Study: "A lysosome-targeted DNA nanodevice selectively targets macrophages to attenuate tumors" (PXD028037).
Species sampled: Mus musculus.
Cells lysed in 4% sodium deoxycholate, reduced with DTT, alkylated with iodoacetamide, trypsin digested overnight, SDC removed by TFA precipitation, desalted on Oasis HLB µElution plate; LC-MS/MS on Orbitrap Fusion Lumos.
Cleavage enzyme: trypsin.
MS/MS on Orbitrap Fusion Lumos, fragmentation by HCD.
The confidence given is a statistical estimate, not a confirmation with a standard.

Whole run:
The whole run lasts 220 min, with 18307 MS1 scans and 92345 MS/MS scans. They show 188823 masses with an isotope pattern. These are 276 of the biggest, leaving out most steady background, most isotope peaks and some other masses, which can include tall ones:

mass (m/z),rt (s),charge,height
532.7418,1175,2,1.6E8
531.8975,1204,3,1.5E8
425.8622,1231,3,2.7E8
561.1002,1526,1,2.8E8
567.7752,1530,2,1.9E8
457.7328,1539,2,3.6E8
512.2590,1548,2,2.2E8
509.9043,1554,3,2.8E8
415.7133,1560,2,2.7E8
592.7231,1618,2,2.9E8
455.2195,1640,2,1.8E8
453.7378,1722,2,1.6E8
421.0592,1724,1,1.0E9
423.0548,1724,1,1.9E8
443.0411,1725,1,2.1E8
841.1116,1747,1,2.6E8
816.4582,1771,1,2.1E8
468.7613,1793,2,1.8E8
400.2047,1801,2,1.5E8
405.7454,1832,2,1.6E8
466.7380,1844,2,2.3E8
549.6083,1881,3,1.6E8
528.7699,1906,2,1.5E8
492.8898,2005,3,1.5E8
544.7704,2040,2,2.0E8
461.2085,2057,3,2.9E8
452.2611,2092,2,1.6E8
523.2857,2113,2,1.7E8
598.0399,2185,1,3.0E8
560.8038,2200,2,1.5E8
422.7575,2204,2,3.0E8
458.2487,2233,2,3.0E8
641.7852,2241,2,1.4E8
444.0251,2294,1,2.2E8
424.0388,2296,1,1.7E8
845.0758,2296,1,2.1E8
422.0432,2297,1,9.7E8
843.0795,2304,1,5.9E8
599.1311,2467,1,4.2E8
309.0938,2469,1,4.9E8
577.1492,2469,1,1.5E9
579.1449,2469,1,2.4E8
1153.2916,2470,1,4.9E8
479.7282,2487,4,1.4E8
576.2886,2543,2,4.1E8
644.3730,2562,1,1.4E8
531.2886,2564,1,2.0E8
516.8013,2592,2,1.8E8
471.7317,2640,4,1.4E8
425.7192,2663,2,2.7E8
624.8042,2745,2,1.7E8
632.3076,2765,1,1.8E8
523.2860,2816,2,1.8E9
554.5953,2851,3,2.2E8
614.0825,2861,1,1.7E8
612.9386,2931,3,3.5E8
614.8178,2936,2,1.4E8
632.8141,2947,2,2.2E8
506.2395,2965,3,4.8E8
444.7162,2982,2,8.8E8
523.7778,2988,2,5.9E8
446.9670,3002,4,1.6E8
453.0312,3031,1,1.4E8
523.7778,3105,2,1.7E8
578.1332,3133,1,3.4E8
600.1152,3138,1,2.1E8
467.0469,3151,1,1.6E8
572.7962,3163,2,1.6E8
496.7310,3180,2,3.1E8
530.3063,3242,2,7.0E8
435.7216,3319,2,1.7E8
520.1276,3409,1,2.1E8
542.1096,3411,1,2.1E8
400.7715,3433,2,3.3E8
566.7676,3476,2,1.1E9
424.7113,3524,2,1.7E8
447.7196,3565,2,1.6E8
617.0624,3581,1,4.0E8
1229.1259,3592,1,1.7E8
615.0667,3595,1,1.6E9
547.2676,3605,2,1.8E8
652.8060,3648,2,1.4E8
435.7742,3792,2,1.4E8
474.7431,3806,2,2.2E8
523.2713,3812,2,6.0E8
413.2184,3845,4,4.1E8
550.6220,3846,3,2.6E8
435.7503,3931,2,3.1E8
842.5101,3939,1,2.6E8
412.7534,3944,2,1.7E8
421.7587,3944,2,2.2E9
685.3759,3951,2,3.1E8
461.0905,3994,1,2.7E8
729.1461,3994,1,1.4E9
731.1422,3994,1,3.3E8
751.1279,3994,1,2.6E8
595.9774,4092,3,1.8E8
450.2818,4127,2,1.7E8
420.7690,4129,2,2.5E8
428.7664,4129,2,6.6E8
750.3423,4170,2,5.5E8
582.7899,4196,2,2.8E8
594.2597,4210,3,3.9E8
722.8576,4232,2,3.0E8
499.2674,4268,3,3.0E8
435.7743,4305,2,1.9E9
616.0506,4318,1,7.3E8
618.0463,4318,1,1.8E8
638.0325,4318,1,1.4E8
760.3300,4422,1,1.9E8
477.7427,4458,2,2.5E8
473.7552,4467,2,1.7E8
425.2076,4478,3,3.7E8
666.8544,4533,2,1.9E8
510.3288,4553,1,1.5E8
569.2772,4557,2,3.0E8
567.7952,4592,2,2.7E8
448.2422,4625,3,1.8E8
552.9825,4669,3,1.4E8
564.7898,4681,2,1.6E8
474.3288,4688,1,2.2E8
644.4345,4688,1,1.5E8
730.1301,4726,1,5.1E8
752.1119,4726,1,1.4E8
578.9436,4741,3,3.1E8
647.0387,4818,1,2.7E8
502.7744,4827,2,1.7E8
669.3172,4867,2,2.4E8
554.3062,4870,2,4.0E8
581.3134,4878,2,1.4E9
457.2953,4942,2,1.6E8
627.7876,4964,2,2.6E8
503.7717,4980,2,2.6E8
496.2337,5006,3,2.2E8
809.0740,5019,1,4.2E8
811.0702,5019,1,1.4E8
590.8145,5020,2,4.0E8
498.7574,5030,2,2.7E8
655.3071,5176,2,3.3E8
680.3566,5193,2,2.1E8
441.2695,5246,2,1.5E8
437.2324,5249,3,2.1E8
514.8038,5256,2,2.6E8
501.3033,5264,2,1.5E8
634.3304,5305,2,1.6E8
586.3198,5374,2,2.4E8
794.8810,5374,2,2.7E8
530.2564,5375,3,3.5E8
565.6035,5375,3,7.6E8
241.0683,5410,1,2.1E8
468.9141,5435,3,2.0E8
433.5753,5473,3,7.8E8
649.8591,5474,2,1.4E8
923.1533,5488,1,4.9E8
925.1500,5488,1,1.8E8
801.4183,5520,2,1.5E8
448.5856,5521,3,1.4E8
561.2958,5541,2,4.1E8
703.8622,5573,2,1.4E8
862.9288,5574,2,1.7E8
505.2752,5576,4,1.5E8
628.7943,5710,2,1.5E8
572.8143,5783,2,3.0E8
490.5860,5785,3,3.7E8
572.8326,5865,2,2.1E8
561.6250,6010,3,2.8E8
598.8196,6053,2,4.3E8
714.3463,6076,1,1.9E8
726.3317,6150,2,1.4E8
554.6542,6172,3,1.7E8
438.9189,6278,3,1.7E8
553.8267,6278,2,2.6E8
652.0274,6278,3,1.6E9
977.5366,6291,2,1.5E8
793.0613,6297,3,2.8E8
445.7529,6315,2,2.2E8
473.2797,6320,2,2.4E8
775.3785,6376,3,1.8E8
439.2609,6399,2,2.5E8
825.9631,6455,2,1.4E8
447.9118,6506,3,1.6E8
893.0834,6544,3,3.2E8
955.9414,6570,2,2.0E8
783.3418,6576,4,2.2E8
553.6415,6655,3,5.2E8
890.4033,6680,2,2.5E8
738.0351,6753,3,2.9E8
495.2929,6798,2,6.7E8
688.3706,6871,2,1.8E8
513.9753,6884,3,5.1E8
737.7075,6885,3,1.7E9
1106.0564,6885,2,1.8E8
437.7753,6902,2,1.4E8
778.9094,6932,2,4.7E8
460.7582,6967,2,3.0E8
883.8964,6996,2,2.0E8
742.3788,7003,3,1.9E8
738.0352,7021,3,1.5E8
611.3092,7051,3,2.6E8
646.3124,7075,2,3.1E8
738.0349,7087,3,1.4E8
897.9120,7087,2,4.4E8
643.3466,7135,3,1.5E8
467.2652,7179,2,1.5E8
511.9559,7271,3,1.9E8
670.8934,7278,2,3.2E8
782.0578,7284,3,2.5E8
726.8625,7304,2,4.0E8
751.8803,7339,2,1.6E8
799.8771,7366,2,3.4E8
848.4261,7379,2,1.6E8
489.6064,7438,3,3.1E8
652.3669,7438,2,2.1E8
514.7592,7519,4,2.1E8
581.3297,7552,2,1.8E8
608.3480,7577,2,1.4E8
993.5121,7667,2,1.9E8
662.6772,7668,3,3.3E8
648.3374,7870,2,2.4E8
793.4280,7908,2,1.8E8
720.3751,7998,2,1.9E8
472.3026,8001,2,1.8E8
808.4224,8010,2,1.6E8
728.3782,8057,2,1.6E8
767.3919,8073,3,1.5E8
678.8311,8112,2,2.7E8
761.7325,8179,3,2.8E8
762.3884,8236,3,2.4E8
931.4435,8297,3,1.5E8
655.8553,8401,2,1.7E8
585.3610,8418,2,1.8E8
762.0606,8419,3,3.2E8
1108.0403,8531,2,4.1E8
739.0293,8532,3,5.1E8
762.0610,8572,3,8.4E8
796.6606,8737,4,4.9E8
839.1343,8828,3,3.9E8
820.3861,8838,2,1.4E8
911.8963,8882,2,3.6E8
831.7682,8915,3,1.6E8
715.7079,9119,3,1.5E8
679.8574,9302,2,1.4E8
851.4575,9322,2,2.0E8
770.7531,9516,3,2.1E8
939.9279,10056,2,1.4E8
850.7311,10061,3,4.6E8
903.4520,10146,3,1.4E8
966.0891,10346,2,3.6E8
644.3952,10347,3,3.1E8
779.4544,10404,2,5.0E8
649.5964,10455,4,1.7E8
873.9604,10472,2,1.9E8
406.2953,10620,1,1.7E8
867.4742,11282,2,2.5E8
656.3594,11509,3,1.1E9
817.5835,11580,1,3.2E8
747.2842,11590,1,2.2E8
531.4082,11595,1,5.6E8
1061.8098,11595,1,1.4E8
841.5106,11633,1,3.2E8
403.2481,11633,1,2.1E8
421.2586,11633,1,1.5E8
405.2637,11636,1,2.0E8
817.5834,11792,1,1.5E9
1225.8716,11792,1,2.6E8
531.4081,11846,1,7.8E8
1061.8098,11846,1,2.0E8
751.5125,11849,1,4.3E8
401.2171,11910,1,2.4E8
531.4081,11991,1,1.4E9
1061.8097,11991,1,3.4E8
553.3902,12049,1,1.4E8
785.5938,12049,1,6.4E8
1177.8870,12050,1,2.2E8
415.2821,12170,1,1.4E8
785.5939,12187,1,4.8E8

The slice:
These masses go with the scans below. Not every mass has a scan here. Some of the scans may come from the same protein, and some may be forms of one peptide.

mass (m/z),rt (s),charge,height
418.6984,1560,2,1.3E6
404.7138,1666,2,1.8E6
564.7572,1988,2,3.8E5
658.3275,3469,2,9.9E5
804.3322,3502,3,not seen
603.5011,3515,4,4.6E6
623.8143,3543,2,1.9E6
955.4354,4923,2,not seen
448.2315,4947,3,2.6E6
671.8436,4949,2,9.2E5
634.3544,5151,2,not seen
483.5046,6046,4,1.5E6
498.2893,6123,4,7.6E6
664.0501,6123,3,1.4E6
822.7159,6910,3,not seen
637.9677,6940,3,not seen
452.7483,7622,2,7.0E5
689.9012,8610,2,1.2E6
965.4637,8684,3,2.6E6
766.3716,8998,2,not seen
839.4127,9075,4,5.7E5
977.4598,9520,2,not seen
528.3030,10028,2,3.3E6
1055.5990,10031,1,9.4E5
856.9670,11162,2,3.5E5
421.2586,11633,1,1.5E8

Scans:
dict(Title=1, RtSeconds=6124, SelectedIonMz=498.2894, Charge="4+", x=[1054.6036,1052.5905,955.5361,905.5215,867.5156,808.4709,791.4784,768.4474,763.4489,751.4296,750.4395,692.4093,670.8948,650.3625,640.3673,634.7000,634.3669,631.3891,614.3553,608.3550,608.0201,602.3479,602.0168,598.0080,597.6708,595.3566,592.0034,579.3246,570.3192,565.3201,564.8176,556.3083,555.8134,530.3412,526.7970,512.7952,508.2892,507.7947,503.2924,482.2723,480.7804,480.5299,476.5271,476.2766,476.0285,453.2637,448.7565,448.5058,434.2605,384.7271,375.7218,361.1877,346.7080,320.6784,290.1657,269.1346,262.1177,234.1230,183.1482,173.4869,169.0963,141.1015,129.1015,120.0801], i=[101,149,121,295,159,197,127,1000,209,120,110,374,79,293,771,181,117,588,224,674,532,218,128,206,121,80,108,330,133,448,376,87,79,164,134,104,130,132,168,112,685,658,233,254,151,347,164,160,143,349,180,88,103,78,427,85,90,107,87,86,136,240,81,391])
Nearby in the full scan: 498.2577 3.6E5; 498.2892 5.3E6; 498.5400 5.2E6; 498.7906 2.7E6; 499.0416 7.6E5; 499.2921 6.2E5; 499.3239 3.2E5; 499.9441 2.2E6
Fragment matches:
  530.34 y4
  631.39 y5
  768.45 y6
  384.73 y6++
  867.52 y7
  434.26 y7++
  507.79 y8++
  564.82 y9++
  614.36 y10++
  670.89 y11++
  570.32 y14+++
  608.02 y15+++
  640.37 y16+++
  480.53 y16++++
  169.10 b2
  650.36 b6
  763.45 b7
  129.10 y1-H2O
  750.44 y6-H2O
  375.72 y6-H2O++
  555.81 y9-H2O++
  556.31 y9-NH3++
  141.10 a2
  234.12 internal NF-CO
  262.12 internal NF
  361.19 internal VNF
  482.27 internal IRPD
  579.32 internal PIRPD
  692.41 internal PIRPDI
  120.08 Imm-F
  480.78 y16++++ M+1
  565.32 y9++ M+1
  608.36 y15+++ M+1
Match: APIRPDIVNFVHTNLRK
Confidence in the match: 99%
Next best: none

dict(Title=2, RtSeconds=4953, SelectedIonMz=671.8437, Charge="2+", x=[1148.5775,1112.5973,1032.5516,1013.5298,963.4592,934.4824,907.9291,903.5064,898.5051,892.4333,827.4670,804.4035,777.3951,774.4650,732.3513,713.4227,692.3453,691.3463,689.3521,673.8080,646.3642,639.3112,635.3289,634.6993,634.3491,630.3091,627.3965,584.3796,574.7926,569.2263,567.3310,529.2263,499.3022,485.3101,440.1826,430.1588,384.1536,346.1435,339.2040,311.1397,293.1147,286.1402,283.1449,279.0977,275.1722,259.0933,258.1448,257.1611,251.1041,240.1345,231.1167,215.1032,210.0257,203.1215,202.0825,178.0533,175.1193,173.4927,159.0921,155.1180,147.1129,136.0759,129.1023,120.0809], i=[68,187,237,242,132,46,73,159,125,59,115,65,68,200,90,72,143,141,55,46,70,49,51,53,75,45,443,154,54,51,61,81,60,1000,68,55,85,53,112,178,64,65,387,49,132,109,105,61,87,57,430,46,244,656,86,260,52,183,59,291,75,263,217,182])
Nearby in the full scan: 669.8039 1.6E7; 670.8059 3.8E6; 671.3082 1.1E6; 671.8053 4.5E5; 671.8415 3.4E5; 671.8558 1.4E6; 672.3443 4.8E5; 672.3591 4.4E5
Fragment matches:
  147.11 y1
  627.40 y5
  774.47 y6
  903.51 y7
  1032.55 y8
  311.14 b2
  440.18 b3
  569.23 b4
  129.10 y1-H2O
  283.14 a2
  120.08 Imm-F
  136.08 Imm-Y
Match: FYEEFPINRK
Confidence in the match: 99%
Next best: none
Likely interfering peptide: VMVDANEVPIQK, charge 2, m/z 671.86; its peaks: b2 231.12, y2 275.17, y4 485.31, y5 584.38, y6 713.42, y7 827.47, y8 898.51, y9 1013.53, y10 1112.60

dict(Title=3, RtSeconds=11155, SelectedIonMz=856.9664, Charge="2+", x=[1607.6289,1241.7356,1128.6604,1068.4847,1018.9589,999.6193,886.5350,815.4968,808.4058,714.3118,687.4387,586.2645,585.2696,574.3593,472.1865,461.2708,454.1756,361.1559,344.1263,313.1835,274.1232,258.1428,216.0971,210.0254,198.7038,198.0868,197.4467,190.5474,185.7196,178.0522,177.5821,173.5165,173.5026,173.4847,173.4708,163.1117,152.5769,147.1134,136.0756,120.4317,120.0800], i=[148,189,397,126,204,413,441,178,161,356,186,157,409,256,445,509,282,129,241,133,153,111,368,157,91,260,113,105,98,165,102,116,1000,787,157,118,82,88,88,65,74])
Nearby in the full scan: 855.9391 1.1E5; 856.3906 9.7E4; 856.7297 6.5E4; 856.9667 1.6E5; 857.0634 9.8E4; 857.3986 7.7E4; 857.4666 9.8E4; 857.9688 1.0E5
Fragment matches:
  147.11 y1
  461.27 y5
  574.36 y6
  687.44 y7
  815.50 y8
  886.54 y9
  999.62 y10
  1128.66 y11
  1241.74 y12
  274.12 b2
  361.16 b3
  472.19 b4
  585.27 b5
  714.31 b6
  454.18 b4-H2O
  198.09 internal GTG-H2O
  216.10 internal GTG
  258.14 internal TGV
Match: C[Carbamidomethyl]ISQ[Ammonia-loss]LELAQLIGTGVK
Confidence in the match: 75%
Next best: none

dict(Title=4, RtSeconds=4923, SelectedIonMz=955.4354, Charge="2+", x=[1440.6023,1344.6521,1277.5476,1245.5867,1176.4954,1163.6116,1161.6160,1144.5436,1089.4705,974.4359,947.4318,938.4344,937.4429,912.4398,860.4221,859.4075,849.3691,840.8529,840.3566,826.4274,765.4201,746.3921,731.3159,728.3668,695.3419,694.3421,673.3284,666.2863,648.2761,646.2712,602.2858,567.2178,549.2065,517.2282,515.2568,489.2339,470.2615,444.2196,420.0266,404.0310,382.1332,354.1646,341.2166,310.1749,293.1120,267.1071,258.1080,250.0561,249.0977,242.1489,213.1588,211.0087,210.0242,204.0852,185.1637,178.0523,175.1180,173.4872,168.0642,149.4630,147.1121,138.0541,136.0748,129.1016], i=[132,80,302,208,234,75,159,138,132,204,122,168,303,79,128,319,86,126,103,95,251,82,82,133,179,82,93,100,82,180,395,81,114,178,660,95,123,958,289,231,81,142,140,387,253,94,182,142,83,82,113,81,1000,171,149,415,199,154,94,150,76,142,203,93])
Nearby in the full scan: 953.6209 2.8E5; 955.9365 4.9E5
Fragment matches:
  175.12 y1
  444.22 y4
  515.26 y5
  728.37 y7
  859.41 y8
  974.44 y9
  1089.47 y10
  1176.50 y11
  1277.55 y12
  1440.60 y13
  213.16 b2
  341.22 b3
  470.26 b4
  840.36 y15-H2O++
  840.85 y15-NH3++
  185.16 a2
  136.07 Imm-Y
Match: VLQEYTSDDMNVAPGDR
Confidence in the match: 99%
Next best: none

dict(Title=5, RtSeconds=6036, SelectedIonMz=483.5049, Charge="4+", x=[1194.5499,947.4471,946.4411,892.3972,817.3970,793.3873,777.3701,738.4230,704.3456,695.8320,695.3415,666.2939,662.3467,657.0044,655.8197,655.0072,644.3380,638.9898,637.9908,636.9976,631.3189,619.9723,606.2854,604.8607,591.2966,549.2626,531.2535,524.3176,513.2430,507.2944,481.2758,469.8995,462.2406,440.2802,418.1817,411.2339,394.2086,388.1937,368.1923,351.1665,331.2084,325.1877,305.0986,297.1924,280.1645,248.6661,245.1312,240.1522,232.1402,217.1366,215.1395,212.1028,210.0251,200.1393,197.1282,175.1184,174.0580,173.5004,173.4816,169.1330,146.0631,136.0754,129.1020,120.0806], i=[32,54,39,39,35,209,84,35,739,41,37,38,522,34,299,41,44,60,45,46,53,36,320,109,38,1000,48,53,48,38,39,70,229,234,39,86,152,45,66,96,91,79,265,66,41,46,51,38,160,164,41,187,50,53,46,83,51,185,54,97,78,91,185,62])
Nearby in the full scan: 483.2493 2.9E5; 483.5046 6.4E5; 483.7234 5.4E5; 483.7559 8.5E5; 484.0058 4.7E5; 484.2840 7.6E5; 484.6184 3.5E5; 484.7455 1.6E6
Fragment matches:
  175.12 y1
  232.14 y2
  331.21 y3
  591.30 y5
  777.37 y6
  892.40 y7
  606.29 y9++
  655.82 y10++
  704.35 y11++
  469.90 y11+++
  200.14 b2
  297.19 b3
  411.23 b4
  524.32 b5
  695.34 y11-H2O++
  695.83 y11-NH3++
  280.16 b3-NH3
  394.21 b4-NH3
  507.29 b5-NH3
  662.35 b11-NH3++
  644.34 p+++
  169.13 internal PV-CO
  197.13 internal PV
  212.10 internal PN
  325.19 internal PNI
  631.32 internal PVYRD
  817.40 internal PVYRDW
  136.08 Imm-Y
Match: AKPNIPVYRDWEMVGR
Confidence in the match: 99%
Next best: none

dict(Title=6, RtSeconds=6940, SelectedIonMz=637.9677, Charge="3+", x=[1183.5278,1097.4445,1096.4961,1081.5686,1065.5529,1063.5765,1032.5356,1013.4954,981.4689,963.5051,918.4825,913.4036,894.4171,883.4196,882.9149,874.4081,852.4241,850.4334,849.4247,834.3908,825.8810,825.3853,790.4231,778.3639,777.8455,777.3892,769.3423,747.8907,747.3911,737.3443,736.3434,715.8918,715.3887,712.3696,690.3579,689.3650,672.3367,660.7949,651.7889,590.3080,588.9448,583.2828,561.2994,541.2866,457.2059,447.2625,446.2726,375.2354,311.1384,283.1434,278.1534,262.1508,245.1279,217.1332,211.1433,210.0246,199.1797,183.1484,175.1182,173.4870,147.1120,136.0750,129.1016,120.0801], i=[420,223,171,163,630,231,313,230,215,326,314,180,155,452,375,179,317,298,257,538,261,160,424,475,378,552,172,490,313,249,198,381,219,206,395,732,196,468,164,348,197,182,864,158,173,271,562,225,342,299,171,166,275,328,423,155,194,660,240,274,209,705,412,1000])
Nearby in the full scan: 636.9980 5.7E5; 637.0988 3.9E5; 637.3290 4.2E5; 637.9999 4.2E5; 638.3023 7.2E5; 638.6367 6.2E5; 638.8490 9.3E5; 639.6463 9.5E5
Fragment matches:
  175.12 y1
  262.15 y2
  375.24 y3
  446.27 y4
  561.30 y5
  689.37 y6
  852.42 y7
  981.47 y8
  1096.50 y9
  1183.53 y10
  660.79 y11++
  777.85 y13++
  834.39 y14++
  882.91 y15++
  588.94 y15+++
  245.13 b2
  769.34 b13++
  825.88 b14++
  672.34 y6-NH3
  651.79 y11-H2O++
  825.39 y14-H2O++
  874.41 y15-NH3++
  457.21 b8-H2O++
  217.13 a2
  183.15 internal PL-CO
  211.14 internal PL
  120.08 Imm-F
  136.08 Imm-Y
  883.42 y15++ M+1
Match: FPLSFHSDEYQDALSR
Confidence in the match: 99%
Next best: none

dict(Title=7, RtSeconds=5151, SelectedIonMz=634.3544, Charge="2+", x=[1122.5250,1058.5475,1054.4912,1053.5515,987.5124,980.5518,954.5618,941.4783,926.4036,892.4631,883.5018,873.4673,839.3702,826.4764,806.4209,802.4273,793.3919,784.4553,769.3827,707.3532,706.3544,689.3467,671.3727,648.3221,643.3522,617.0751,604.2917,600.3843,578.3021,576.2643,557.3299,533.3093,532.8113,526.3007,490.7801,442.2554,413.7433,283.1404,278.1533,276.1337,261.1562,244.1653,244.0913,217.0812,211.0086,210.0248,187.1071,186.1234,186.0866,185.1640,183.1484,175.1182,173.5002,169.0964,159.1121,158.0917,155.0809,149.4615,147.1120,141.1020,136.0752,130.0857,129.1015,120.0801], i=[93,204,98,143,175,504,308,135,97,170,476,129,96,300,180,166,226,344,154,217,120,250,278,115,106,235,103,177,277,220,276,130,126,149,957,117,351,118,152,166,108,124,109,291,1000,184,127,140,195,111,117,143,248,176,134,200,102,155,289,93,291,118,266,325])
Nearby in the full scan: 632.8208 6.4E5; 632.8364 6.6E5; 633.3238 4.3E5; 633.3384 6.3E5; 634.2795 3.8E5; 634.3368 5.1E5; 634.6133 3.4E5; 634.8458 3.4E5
Fragment matches:
  147.11 y1
  557.33 y5
  671.37 y6
  784.46 y7
  954.56 y9
  186.09 b2
  129.10 y1-H2O
  130.09 y1-NH3
  532.81 y10-H2O++
  158.09 a2
  533.31 y10-H2O++ M+1
Match: NAQGIINPIEAK
Confidence in the match: 99%
Next best: none
Likely interfering peptide: LPANALLGEENK, charge 2, m/z 634.85; its peaks: y2 261.16, y5 576.26, y6 689.35, y7 802.43, y8 873.47, y9 987.51, y10 1058.55

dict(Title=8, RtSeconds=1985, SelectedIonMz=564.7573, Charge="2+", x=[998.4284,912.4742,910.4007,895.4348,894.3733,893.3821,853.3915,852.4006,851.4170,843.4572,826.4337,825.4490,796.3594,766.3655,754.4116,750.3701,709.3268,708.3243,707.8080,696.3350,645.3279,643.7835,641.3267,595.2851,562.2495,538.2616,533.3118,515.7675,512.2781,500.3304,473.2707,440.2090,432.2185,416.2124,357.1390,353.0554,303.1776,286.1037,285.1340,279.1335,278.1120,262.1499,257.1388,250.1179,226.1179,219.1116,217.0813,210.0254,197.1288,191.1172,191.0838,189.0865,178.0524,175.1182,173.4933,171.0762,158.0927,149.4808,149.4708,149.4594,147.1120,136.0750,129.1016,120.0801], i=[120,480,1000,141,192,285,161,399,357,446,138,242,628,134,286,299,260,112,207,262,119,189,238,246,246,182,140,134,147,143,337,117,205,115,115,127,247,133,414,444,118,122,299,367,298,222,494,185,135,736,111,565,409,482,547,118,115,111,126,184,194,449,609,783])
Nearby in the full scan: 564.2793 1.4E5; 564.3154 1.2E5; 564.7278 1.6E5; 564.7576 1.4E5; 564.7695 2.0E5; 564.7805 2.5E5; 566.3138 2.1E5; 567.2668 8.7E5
Fragment matches:
  175.12 y1
  303.18 y2
  432.22 y3
  595.29 y4
  709.33 y5
  796.36 y6
  910.40 y7
  219.11 b2
  158.09 y1-NH3
  893.38 y7-NH3
  191.12 a2
  120.08 Imm-F
  136.08 Imm-Y
Match: AFNSNYEQR
Confidence in the match: 99%
Next best: none

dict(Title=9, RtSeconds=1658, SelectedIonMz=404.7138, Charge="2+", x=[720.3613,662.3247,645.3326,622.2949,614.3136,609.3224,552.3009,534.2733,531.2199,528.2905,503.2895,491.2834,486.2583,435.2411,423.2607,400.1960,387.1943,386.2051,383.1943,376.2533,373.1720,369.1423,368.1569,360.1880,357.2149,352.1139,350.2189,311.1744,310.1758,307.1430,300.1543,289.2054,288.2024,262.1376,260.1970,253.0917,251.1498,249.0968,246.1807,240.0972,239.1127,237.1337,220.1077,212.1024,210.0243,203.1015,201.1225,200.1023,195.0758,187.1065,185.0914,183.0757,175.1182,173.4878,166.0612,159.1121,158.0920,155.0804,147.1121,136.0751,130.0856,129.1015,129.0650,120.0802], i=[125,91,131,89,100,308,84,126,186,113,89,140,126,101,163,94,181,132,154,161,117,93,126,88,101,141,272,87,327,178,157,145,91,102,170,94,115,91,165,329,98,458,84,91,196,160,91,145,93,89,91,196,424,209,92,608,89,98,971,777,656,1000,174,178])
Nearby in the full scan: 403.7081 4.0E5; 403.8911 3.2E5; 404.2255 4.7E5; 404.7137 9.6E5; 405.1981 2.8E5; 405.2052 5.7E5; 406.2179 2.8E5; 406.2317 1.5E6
Fragment matches:
  147.11 y1
  310.18 y2
  423.26 y3
  609.32 y5
  200.10 b2
  129.10 y1-H2O
  130.09 y1-NH3
  720.36 y6-NH3
  360.19 y6-H2O++
  183.08 b2-NH3
  368.16 b4-H2O
  369.14 b4-NH3
  300.15 internal ADI
  136.08 Imm-Y
Match: AQADIYK
Confidence in the match: 85%
Next best: none

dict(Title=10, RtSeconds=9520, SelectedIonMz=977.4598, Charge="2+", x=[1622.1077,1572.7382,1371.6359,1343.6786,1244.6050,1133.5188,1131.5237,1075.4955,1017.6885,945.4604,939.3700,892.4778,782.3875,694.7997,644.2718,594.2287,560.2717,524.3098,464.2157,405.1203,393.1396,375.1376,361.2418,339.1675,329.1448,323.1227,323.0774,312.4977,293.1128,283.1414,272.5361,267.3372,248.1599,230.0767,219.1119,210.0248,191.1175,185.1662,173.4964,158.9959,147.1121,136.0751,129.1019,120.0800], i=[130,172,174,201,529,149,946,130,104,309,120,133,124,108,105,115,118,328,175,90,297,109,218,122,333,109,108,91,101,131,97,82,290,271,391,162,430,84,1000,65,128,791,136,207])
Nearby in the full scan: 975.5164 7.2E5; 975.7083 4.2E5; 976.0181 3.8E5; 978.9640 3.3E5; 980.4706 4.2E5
Fragment matches: -
Match: unknown

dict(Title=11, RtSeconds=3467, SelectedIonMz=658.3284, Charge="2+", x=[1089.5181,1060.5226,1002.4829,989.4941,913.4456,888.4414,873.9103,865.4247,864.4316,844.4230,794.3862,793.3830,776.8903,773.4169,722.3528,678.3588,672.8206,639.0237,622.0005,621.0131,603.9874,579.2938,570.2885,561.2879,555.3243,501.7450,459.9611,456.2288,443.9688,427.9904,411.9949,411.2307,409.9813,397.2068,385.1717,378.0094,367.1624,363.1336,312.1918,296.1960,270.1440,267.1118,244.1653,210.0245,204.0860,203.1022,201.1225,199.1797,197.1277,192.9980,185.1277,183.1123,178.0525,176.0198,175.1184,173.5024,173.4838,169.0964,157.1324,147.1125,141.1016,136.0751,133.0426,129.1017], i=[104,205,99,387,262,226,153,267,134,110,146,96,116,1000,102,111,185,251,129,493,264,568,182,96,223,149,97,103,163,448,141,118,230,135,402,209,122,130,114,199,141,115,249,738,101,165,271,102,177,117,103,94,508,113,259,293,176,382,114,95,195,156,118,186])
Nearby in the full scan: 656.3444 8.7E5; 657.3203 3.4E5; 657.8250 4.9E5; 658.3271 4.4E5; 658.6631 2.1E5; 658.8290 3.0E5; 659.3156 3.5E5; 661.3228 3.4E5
Fragment matches:
  175.12 y1
  773.42 y7
  888.44 y8
  989.49 y9
  1060.52 y10
  579.29 y11++
  570.29 y11-H2O++
  270.14 internal PAT
  385.17 internal PATD
Match: SAPATDPTDAITR
Confidence in the match: 99%
Next best: none

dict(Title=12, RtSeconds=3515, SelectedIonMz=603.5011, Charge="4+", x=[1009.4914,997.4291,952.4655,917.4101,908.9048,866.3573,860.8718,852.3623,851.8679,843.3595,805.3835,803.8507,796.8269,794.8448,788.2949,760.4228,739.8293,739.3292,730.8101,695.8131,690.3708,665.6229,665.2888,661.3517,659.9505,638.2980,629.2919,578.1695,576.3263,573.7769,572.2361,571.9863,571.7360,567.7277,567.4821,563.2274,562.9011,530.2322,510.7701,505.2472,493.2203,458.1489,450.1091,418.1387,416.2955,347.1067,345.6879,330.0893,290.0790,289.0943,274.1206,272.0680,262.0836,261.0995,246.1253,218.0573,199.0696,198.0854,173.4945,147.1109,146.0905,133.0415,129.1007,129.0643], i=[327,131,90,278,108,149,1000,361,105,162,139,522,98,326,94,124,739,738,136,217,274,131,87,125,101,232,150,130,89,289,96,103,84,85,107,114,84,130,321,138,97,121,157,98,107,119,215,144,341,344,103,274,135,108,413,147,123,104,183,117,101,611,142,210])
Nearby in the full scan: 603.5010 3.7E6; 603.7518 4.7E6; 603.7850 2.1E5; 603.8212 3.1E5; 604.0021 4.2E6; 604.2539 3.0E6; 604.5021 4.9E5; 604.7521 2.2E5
Fragment matches:
  147.11 y1
  416.30 y3
  576.33 y4
  690.37 y5
  345.69 y5++
  952.47 y7
  1009.49 y8
  505.25 y8++
  573.78 y9++
  638.30 y10++
  695.81 y11++
  739.33 y12++
  493.22 y12+++
  803.85 y13++
  860.87 y14++
  917.41 y15++
  997.43 y16++
  665.29 y16+++
  129.06 b2
  289.09 b3
  418.14 b4
  578.17 b5
  129.10 y1-H2O
  629.29 y10-H2O++
  730.81 y12-NH3++
  794.84 y13-H2O++
  851.87 y14-H2O++
  852.36 y14-NH3++
  908.90 y15-NH3++
  261.10 a3
  218.06 internal GC[Carbamidomethyl]
  246.13 internal C[Carbamidomethyl]L-CO
  262.08 internal C[Carbamidomethyl]E-CO
  272.07 internal C[Carbamidomethyl]E-H2O
  274.12 internal C[Carbamidomethyl]L
  290.08 internal C[Carbamidomethyl]E
  450.11 internal C[Carbamidomethyl]EC[Carbamidomethyl]
  133.04 Imm-C(cam)
  665.62 y16+++ M+1
  739.83 y12++ M+1
Match: AGC[Carbamidomethyl]EC[Carbamidomethyl]LNESDEHGFDNC[Carbamidomethyl]LRK
Confidence in the match: 99%
Next best: none

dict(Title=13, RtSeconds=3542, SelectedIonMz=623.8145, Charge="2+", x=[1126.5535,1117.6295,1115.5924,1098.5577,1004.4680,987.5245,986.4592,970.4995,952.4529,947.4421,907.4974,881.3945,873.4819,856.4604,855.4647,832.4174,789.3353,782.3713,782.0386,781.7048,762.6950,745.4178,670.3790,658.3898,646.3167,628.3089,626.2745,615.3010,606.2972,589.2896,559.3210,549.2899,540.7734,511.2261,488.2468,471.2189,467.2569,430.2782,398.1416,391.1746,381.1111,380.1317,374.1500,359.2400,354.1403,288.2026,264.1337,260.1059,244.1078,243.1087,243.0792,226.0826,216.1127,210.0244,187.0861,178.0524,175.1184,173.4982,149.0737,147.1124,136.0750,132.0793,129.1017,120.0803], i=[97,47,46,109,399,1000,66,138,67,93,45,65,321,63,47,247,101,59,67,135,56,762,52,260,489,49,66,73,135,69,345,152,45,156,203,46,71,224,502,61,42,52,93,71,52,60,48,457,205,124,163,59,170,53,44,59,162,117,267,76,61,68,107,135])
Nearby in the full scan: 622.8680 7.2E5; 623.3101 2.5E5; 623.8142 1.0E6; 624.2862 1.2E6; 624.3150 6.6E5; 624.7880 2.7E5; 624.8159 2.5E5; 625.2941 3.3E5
Fragment matches:
  175.12 y1
  288.20 y2
  359.24 y3
  430.28 y4
  559.32 y5
  658.39 y6
  745.42 y7
  873.48 y8
  987.52 y9
  1115.59 y10
  260.11 b2
  374.15 b3
  855.46 y8-H2O
  856.46 y8-NH3
  970.50 y9-NH3
  1098.56 y10-NH3
  549.29 y10-H2O++
  243.08 b2-NH3
  615.30 p-NH3++
  243.11 internal QN
Match: MQNQSVEAALR
Confidence in the match: 99%
Next best: none
Likely interfering peptide: GWGDSVGTPSER, charge 2, m/z 624.29; its peaks: b2 244.11, y4 488.25, y6 646.32, y8 832.42, y9 947.44, y10 1004.47

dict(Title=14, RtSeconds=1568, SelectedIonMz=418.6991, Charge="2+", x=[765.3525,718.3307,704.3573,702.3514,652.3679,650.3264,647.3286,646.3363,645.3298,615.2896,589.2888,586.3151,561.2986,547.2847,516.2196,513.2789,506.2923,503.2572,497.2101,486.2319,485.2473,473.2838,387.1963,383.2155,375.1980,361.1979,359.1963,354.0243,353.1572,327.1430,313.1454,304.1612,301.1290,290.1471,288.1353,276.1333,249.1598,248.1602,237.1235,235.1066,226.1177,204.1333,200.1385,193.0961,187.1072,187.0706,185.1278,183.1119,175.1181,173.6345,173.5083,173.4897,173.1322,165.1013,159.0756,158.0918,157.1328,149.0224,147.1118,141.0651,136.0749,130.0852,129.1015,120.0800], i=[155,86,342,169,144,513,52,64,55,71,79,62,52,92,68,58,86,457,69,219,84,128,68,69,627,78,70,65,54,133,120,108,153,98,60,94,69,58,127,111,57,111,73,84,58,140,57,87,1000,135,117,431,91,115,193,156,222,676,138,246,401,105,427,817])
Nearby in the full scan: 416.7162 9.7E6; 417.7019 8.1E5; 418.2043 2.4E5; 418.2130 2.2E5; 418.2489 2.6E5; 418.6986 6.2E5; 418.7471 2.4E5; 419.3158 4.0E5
Fragment matches:
  175.12 y1
  304.16 y2
  375.20 y3
  503.26 y4
  650.33 y5
  765.35 y6
  187.07 b2
  158.09 y1-NH3
  485.25 y4-H2O
  486.23 y4-NH3
  159.08 a2
  120.08 Imm-F
Match: ADFQAER
Confidence in the match: 99%
Next best: none

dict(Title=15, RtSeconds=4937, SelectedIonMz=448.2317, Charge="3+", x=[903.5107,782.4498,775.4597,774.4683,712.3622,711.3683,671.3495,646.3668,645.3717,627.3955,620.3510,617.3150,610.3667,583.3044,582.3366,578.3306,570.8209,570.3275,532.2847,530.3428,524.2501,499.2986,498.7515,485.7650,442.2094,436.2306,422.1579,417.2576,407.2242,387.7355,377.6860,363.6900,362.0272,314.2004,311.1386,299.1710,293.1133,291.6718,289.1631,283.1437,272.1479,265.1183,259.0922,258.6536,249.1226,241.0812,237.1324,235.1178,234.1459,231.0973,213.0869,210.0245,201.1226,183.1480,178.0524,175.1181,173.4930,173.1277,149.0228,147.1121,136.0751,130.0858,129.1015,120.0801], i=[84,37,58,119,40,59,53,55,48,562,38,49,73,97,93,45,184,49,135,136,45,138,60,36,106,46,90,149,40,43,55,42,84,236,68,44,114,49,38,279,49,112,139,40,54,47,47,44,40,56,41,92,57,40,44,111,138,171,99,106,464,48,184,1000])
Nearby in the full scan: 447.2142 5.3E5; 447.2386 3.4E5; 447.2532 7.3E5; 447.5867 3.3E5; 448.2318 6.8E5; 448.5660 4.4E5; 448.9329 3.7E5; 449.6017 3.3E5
Same neutral mass as scan 2, at another charge and at about the same time. Shared peaks include that scan's b2, y1, y5, y6 and y7.
Fragment matches:
  147.11 y1
  417.26 y3
  530.34 y4
  627.40 y5
  314.20 y5++
  774.47 y6
  387.74 y6++
  903.51 y7
  311.14 b2
  129.10 y1-H2O
  130.09 y1-NH3
  610.37 y5-NH3
  283.14 a2
  231.10 internal EE-CO
  241.08 internal EE-H2O
  259.09 internal EE
  265.12 internal YE-CO
  293.11 internal YE
  422.16 internal YEE
  120.08 Imm-F
  136.08 Imm-Y
Match: FYEEFPINRK
Confidence in the match: 99%
Next best: none

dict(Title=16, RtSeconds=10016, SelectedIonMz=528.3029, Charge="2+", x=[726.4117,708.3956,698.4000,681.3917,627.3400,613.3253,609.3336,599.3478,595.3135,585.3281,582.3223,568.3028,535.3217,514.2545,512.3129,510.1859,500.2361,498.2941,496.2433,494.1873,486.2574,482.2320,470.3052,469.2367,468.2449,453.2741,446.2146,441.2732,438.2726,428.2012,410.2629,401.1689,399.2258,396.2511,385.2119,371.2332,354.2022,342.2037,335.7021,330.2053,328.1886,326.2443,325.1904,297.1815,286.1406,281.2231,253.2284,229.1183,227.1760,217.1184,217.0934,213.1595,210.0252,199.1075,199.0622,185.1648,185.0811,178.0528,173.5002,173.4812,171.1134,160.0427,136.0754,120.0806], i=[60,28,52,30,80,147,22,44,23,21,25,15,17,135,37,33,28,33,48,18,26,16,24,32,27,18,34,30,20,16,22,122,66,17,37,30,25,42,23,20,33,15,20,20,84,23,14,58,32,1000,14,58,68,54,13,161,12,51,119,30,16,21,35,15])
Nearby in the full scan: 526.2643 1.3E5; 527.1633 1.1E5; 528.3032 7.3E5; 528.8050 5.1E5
Fragment matches:
  217.12 y2
  330.21 y3
  213.16 b2
  328.19 b3
  385.21 b4
  498.29 b5
  613.33 b6
  726.41 b7
  199.11 y2-H2O
  595.31 b6-H2O
  708.40 b7-H2O
  185.16 a2
  585.33 a6
  171.11 internal GL
  227.18 internal LL
  229.12 internal ID
  286.14 internal IDG
  342.20 internal LDL
  399.23 internal IDGL
  401.17 internal DGLD
Match: VIDGLDLLPT
Confidence in the match: 99%
Next best: none

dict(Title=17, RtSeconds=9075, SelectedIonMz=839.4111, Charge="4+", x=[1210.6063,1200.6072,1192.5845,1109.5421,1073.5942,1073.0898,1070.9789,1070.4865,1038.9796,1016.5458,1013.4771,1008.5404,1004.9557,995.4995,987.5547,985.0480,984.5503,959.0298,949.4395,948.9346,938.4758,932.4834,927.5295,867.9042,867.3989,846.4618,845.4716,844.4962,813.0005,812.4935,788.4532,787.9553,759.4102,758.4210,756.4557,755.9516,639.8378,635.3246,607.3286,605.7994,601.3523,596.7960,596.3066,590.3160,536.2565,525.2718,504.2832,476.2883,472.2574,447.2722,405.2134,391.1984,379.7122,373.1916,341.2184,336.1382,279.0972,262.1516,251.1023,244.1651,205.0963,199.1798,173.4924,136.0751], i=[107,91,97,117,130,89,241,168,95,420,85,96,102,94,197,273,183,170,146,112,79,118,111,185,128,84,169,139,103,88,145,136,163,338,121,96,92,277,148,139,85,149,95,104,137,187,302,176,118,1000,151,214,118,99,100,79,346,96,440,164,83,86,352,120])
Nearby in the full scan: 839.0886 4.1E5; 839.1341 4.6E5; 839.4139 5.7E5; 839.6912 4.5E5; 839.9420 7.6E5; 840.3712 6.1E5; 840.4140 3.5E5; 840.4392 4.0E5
Fragment matches: -
Match: no peptide assigned

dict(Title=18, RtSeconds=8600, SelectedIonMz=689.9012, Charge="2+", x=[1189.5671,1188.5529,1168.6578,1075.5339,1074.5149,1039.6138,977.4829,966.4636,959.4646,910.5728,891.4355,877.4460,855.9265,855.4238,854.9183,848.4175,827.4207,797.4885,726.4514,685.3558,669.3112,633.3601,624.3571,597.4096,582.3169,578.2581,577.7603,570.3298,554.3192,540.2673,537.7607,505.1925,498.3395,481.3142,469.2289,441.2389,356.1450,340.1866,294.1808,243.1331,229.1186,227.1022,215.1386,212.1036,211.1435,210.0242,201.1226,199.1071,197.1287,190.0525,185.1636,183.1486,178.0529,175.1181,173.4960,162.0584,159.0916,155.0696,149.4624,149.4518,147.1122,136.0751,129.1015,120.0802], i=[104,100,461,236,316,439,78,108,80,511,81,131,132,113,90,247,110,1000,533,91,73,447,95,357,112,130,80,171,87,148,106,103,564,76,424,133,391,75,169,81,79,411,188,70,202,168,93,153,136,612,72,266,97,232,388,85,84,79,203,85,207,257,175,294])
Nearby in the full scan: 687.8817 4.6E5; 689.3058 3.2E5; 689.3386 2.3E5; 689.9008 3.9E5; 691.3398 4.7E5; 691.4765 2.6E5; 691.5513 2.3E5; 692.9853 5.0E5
Fragment matches:
  175.12 y1
  498.34 y4
  597.41 y5
  726.45 y6
  797.49 y7
  910.57 y8
  1039.61 y9
  1168.66 y10
  633.36 y11++
  211.14 b2
  340.19 b3
  469.23 b4
  582.32 b5
  481.31 y4-NH3
  624.36 y11-H2O++
  183.15 a2
  554.32 a5
  197.13 internal VP
  199.11 internal PE-CO
  201.12 internal EV-CO
  215.14 internal EL-CO
  227.10 internal PE
  229.12 internal EV
  243.13 internal EL
  356.15 internal PEE
  540.27 internal PEELA
  669.31 internal PEELAE
Match: LPEELAEVPLIR
Confidence in the match: 99%
Next best: none

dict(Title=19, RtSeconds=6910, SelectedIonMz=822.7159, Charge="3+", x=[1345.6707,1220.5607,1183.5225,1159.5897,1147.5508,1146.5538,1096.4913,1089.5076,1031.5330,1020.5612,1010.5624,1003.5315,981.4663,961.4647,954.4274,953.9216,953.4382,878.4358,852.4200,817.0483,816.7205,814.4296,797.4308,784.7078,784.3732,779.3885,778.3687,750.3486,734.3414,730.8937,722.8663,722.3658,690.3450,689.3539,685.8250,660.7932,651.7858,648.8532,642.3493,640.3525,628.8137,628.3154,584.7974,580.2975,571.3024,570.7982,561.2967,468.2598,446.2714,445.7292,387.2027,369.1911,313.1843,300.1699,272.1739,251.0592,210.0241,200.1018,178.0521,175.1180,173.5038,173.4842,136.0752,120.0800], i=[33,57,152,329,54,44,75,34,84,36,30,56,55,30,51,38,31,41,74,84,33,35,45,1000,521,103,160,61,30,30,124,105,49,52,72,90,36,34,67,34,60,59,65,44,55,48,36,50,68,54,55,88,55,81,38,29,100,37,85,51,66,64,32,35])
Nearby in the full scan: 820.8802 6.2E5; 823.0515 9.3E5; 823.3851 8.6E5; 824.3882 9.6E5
Against scan 6, this peptide measures about 554.24 Da heavier. The peaks in common include scan 6's y4, y5, y6, y7, y8, y9, y10 and y11++.
Fragment matches:
  175.12 y1
  446.27 y4
  561.30 y5
  689.35 y6
  852.42 y7
  981.47 y8
  1096.49 y9
  1183.52 y10
  660.79 y11++
  784.37 y20+++
  1146.55 b10
  685.83 b12++
  953.44 b16++
  651.79 y11-H2O++
  816.72 p-H2O+++
  817.05 p-NH3+++
  120.08 Imm-F
  136.08 Imm-Y
  784.71 y20+++ M+1
  1147.55 b10 M+1
Match: DPGERFPLSFHSDEYQDALSR
Confidence in the match: 99%
Next best: none

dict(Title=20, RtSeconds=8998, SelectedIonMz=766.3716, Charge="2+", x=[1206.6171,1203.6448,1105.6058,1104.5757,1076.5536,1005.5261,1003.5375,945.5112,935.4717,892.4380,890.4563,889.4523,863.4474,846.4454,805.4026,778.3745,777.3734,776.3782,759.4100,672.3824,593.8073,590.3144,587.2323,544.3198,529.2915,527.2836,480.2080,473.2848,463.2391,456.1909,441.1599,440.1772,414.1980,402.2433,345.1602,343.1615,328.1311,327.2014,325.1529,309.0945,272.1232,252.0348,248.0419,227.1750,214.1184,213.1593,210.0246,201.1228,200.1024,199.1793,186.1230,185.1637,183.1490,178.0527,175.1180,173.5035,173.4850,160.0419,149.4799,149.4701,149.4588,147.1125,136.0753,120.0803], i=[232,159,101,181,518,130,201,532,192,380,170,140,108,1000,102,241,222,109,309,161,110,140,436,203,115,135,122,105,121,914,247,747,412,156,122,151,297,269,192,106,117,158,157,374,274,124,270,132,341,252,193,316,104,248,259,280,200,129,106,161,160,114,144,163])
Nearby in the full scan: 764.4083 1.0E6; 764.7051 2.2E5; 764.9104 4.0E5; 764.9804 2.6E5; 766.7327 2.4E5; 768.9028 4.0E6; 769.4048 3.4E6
Fragment matches:
  175.12 y1
  402.24 y3
  473.28 y4
  544.32 y5
  672.38 y6
  759.41 y7
  846.45 y8
  945.51 y9
  1076.55 y10
  328.13 b3
  456.19 b4
  587.23 b5
  593.81 y11-H2O++
Match: C[Pyro-carbamidomethyl]IAQMVSSQAANIR
Confidence in the match: 70%
Next best: none

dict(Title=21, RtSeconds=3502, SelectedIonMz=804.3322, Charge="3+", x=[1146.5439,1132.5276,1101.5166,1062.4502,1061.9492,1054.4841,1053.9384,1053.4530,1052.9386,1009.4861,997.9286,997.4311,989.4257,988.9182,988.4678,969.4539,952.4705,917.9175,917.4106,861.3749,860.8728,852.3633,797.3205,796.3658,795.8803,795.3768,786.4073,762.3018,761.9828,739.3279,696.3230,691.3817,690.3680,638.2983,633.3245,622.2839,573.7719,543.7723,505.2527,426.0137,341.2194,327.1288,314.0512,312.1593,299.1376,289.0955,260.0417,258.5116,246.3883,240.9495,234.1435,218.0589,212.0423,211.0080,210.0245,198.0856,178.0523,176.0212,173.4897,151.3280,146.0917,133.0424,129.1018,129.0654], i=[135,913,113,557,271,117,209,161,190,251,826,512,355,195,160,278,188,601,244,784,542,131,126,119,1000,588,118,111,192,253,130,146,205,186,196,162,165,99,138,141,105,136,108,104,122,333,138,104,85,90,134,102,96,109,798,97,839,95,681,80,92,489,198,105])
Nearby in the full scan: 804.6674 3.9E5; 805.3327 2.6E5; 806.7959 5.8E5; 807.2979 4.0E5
Same neutral mass as scan 12, in a different charge state and at about the same time. The peaks in common include that scan's y8, y8++, y9++, y10++, y12++, y14++, y15++ and y16++.
Fragment matches:
  690.37 y5
  952.47 y7
  1009.49 y8
  505.25 y8++
  1146.54 y9
  573.77 y9++
  638.30 y10++
  739.33 y12++
  860.87 y14++
  917.41 y15++
  997.43 y16++
  1061.95 y17++
  129.07 b2
  289.10 b3
  129.10 y1-H2O
  852.36 y14-NH3++
  988.92 y16-NH3++
  1052.94 y17-H2O++
  133.04 Imm-C(cam)
  861.37 y14++ M+1
  989.43 y16-NH3++ M+1
  997.93 y16++ M+1
  1062.45 y17++ M+1
Match: AGC[Carbamidomethyl]EC[Carbamidomethyl]LNESDEHGFDNC[Carbamidomethyl]LRK
Confidence in the match: 99%
Next best: none

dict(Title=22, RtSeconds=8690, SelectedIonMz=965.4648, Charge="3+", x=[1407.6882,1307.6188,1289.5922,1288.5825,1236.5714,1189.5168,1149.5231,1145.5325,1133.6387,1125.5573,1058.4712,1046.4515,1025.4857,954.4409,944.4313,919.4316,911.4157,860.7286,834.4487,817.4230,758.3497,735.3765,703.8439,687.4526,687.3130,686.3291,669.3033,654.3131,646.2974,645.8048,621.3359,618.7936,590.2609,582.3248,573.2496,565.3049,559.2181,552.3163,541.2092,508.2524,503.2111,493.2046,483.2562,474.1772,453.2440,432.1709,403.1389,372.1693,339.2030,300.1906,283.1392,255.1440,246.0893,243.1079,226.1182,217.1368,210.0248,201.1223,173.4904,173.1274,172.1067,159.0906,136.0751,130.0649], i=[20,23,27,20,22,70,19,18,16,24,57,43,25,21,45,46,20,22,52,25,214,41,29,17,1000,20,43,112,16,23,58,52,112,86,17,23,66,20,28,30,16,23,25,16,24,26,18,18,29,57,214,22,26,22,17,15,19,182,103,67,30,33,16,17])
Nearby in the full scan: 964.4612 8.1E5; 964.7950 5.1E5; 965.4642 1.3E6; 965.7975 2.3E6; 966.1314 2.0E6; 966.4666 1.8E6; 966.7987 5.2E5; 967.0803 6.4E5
Fragment matches:
  493.20 y4
  590.26 y5
  687.31 y6
  758.35 y7
  944.43 y8
  1058.47 y9
  1189.52 y10
  1288.58 y11
  201.12 b2
  300.19 b3
  582.32 b6
  1133.64 b11
  1407.69 b13
  669.30 y6-H2O
  1289.59 y23-NH3++
  565.30 b6-NH3
  173.13 a2
  226.12 internal QP
  243.11 internal NQ
  246.09 internal MN
  283.14 internal PGQ
  339.20 internal PQL
  372.17 internal NWA
  403.14 internal C[Carbamidomethyl]NQ
  432.17 internal MNW
  453.24 internal PQLN
  474.18 internal C[Carbamidomethyl]NQA
  503.21 internal MNWA
  508.25 internal PGQPQ
  541.21 internal PPGC[Carbamidomethyl]E
  552.32 internal PQLNV
  621.34 internal PGQPQL
  159.09 Imm-W
Match: SLVPGQPQLNVC[Carbamidomethyl]NQAVMNWAPPGC[Carbamidomethyl]EK
Confidence in the match: 99%
Next best: none

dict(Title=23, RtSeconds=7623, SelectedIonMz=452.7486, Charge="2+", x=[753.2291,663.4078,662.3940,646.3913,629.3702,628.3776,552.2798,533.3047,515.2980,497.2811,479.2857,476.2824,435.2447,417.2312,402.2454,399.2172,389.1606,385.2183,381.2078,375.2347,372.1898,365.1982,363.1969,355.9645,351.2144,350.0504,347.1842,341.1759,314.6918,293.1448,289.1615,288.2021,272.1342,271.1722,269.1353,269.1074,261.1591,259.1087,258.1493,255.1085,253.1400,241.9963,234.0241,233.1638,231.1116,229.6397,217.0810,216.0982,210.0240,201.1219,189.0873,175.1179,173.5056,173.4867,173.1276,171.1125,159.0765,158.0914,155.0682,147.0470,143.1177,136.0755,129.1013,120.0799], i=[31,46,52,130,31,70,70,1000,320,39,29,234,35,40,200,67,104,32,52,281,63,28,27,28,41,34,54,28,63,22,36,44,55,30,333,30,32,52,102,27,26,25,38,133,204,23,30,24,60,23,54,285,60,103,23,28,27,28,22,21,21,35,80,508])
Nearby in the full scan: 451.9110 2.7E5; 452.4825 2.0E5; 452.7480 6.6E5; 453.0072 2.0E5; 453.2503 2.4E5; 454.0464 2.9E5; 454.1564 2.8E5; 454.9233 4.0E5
Fragment matches:
  175.12 y1
  288.20 y2
  375.23 y3
  476.28 y4
  533.30 y5
  646.39 y6
  259.11 b2
  372.19 b3
  158.09 y1-NH3
  271.17 y2-NH3
  229.64 y4-H2O++
  515.30 y5-H2O
  258.15 y5-H2O++
  628.38 y6-H2O
  629.37 y6-NH3
  314.69 y6-H2O++
  231.11 a2
  143.12 internal LG-CO
  159.08 internal GT
  171.11 internal LG
  173.13 internal SL-CO
  189.09 internal TS
  201.12 internal SL
  233.16 internal FL-CO
  261.16 internal FL
  120.08 Imm-F
Match: [Gln->pyro-Glu]-QFLGTSLR
Confidence in the match: 99%
Next best: none

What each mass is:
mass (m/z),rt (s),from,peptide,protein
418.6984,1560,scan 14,ADFQAER,Ikbkg
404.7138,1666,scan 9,AQADIYK,Ikbkg
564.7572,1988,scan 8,AFNSNYEQR,Arfgef2
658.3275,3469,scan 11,SAPATDPTDAITR,Lrch3
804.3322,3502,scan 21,AGC[Carbamidomethyl]EC[Carbamidomethyl]LNESDEHGFDNC[Carbamidomethyl]LRK,Txnl1
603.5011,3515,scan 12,AGC[Carbamidomethyl]EC[Carbamidomethyl]LNESDEHGFDNC[Carbamidomethyl]LRK,Txnl1
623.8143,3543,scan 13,MQNQSVEAALR,Ikbkg
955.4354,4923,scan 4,VLQEYTSDDMNVAPGDR,Arfgef2
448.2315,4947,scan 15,FYEEFPINRK,Galns
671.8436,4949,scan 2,FYEEFPINRK,Galns
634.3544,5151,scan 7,NAQGIINPIEAK,Tfip11
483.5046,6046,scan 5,AKPNIPVYRDWEMVGR,Galns
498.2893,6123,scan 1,APIRPDIVNFVHTNLRK,Rpl4
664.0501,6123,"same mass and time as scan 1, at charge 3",APIRPDIVNFVHTNLRK,Rpl4
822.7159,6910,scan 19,DPGERFPLSFHSDEYQDALSR,Galns
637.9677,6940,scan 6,FPLSFHSDEYQDALSR,Galns
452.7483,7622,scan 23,[Gln->pyro-Glu]-QFLGTSLR,Galns
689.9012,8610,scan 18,LPEELAEVPLIR,Lrch3
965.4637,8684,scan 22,SLVPGQPQLNVC[Carbamidomethyl]NQAVMNWAPPGC[Carbamidomethyl]EK,Galns
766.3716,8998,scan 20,C[Pyro-carbamidomethyl]IAQMVSSQAANIR (uncertain),"Arfgef2, if the peptide is right"
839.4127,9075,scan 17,unknown,-
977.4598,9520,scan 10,unknown,-
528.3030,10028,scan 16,VIDGLDLLPT,Galns
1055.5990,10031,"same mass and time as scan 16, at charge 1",VIDGLDLLPT,Galns
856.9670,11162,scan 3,C[Carbamidomethyl]ISQ[Ammonia-loss]LELAQLIGTGVK (uncertain),"Arfgef2 (or a close relative), if the peptide is right"
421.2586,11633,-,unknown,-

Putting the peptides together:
- Scans 2, 5, 6, 15, 16, 19, 22 and 23: 7 peptides of N-acetylgalactosamine-6-sulfatase (Galns, Q571E4). These scans cover residues 171-196, 242-249, 360-369, 445-465 and 476-501 of its 520 residues.
- Scans 4 and 8: 2 peptides of Brefeldin A-inhibited guanine nucleotide-exchange protein 2 (Arfgef2, A2A5R2). These scans cover residues 1314-1330 and 1634-1642 of its 1792 residues. Scans 3 and 20 may belong here too.
- Scans 9, 13 and 14: 3 peptides of NF-kappa-B essential modulator (Ikbkg, O88522). These scans cover residues 204-214 and 296-309 of its 412 residues.
- Scans 11 and 18: 2 peptides of DISP complex protein LRCH3 (Lrch3, Q8BVU0). These scans cover residues 211-222 and 631-643 of its 778 residues.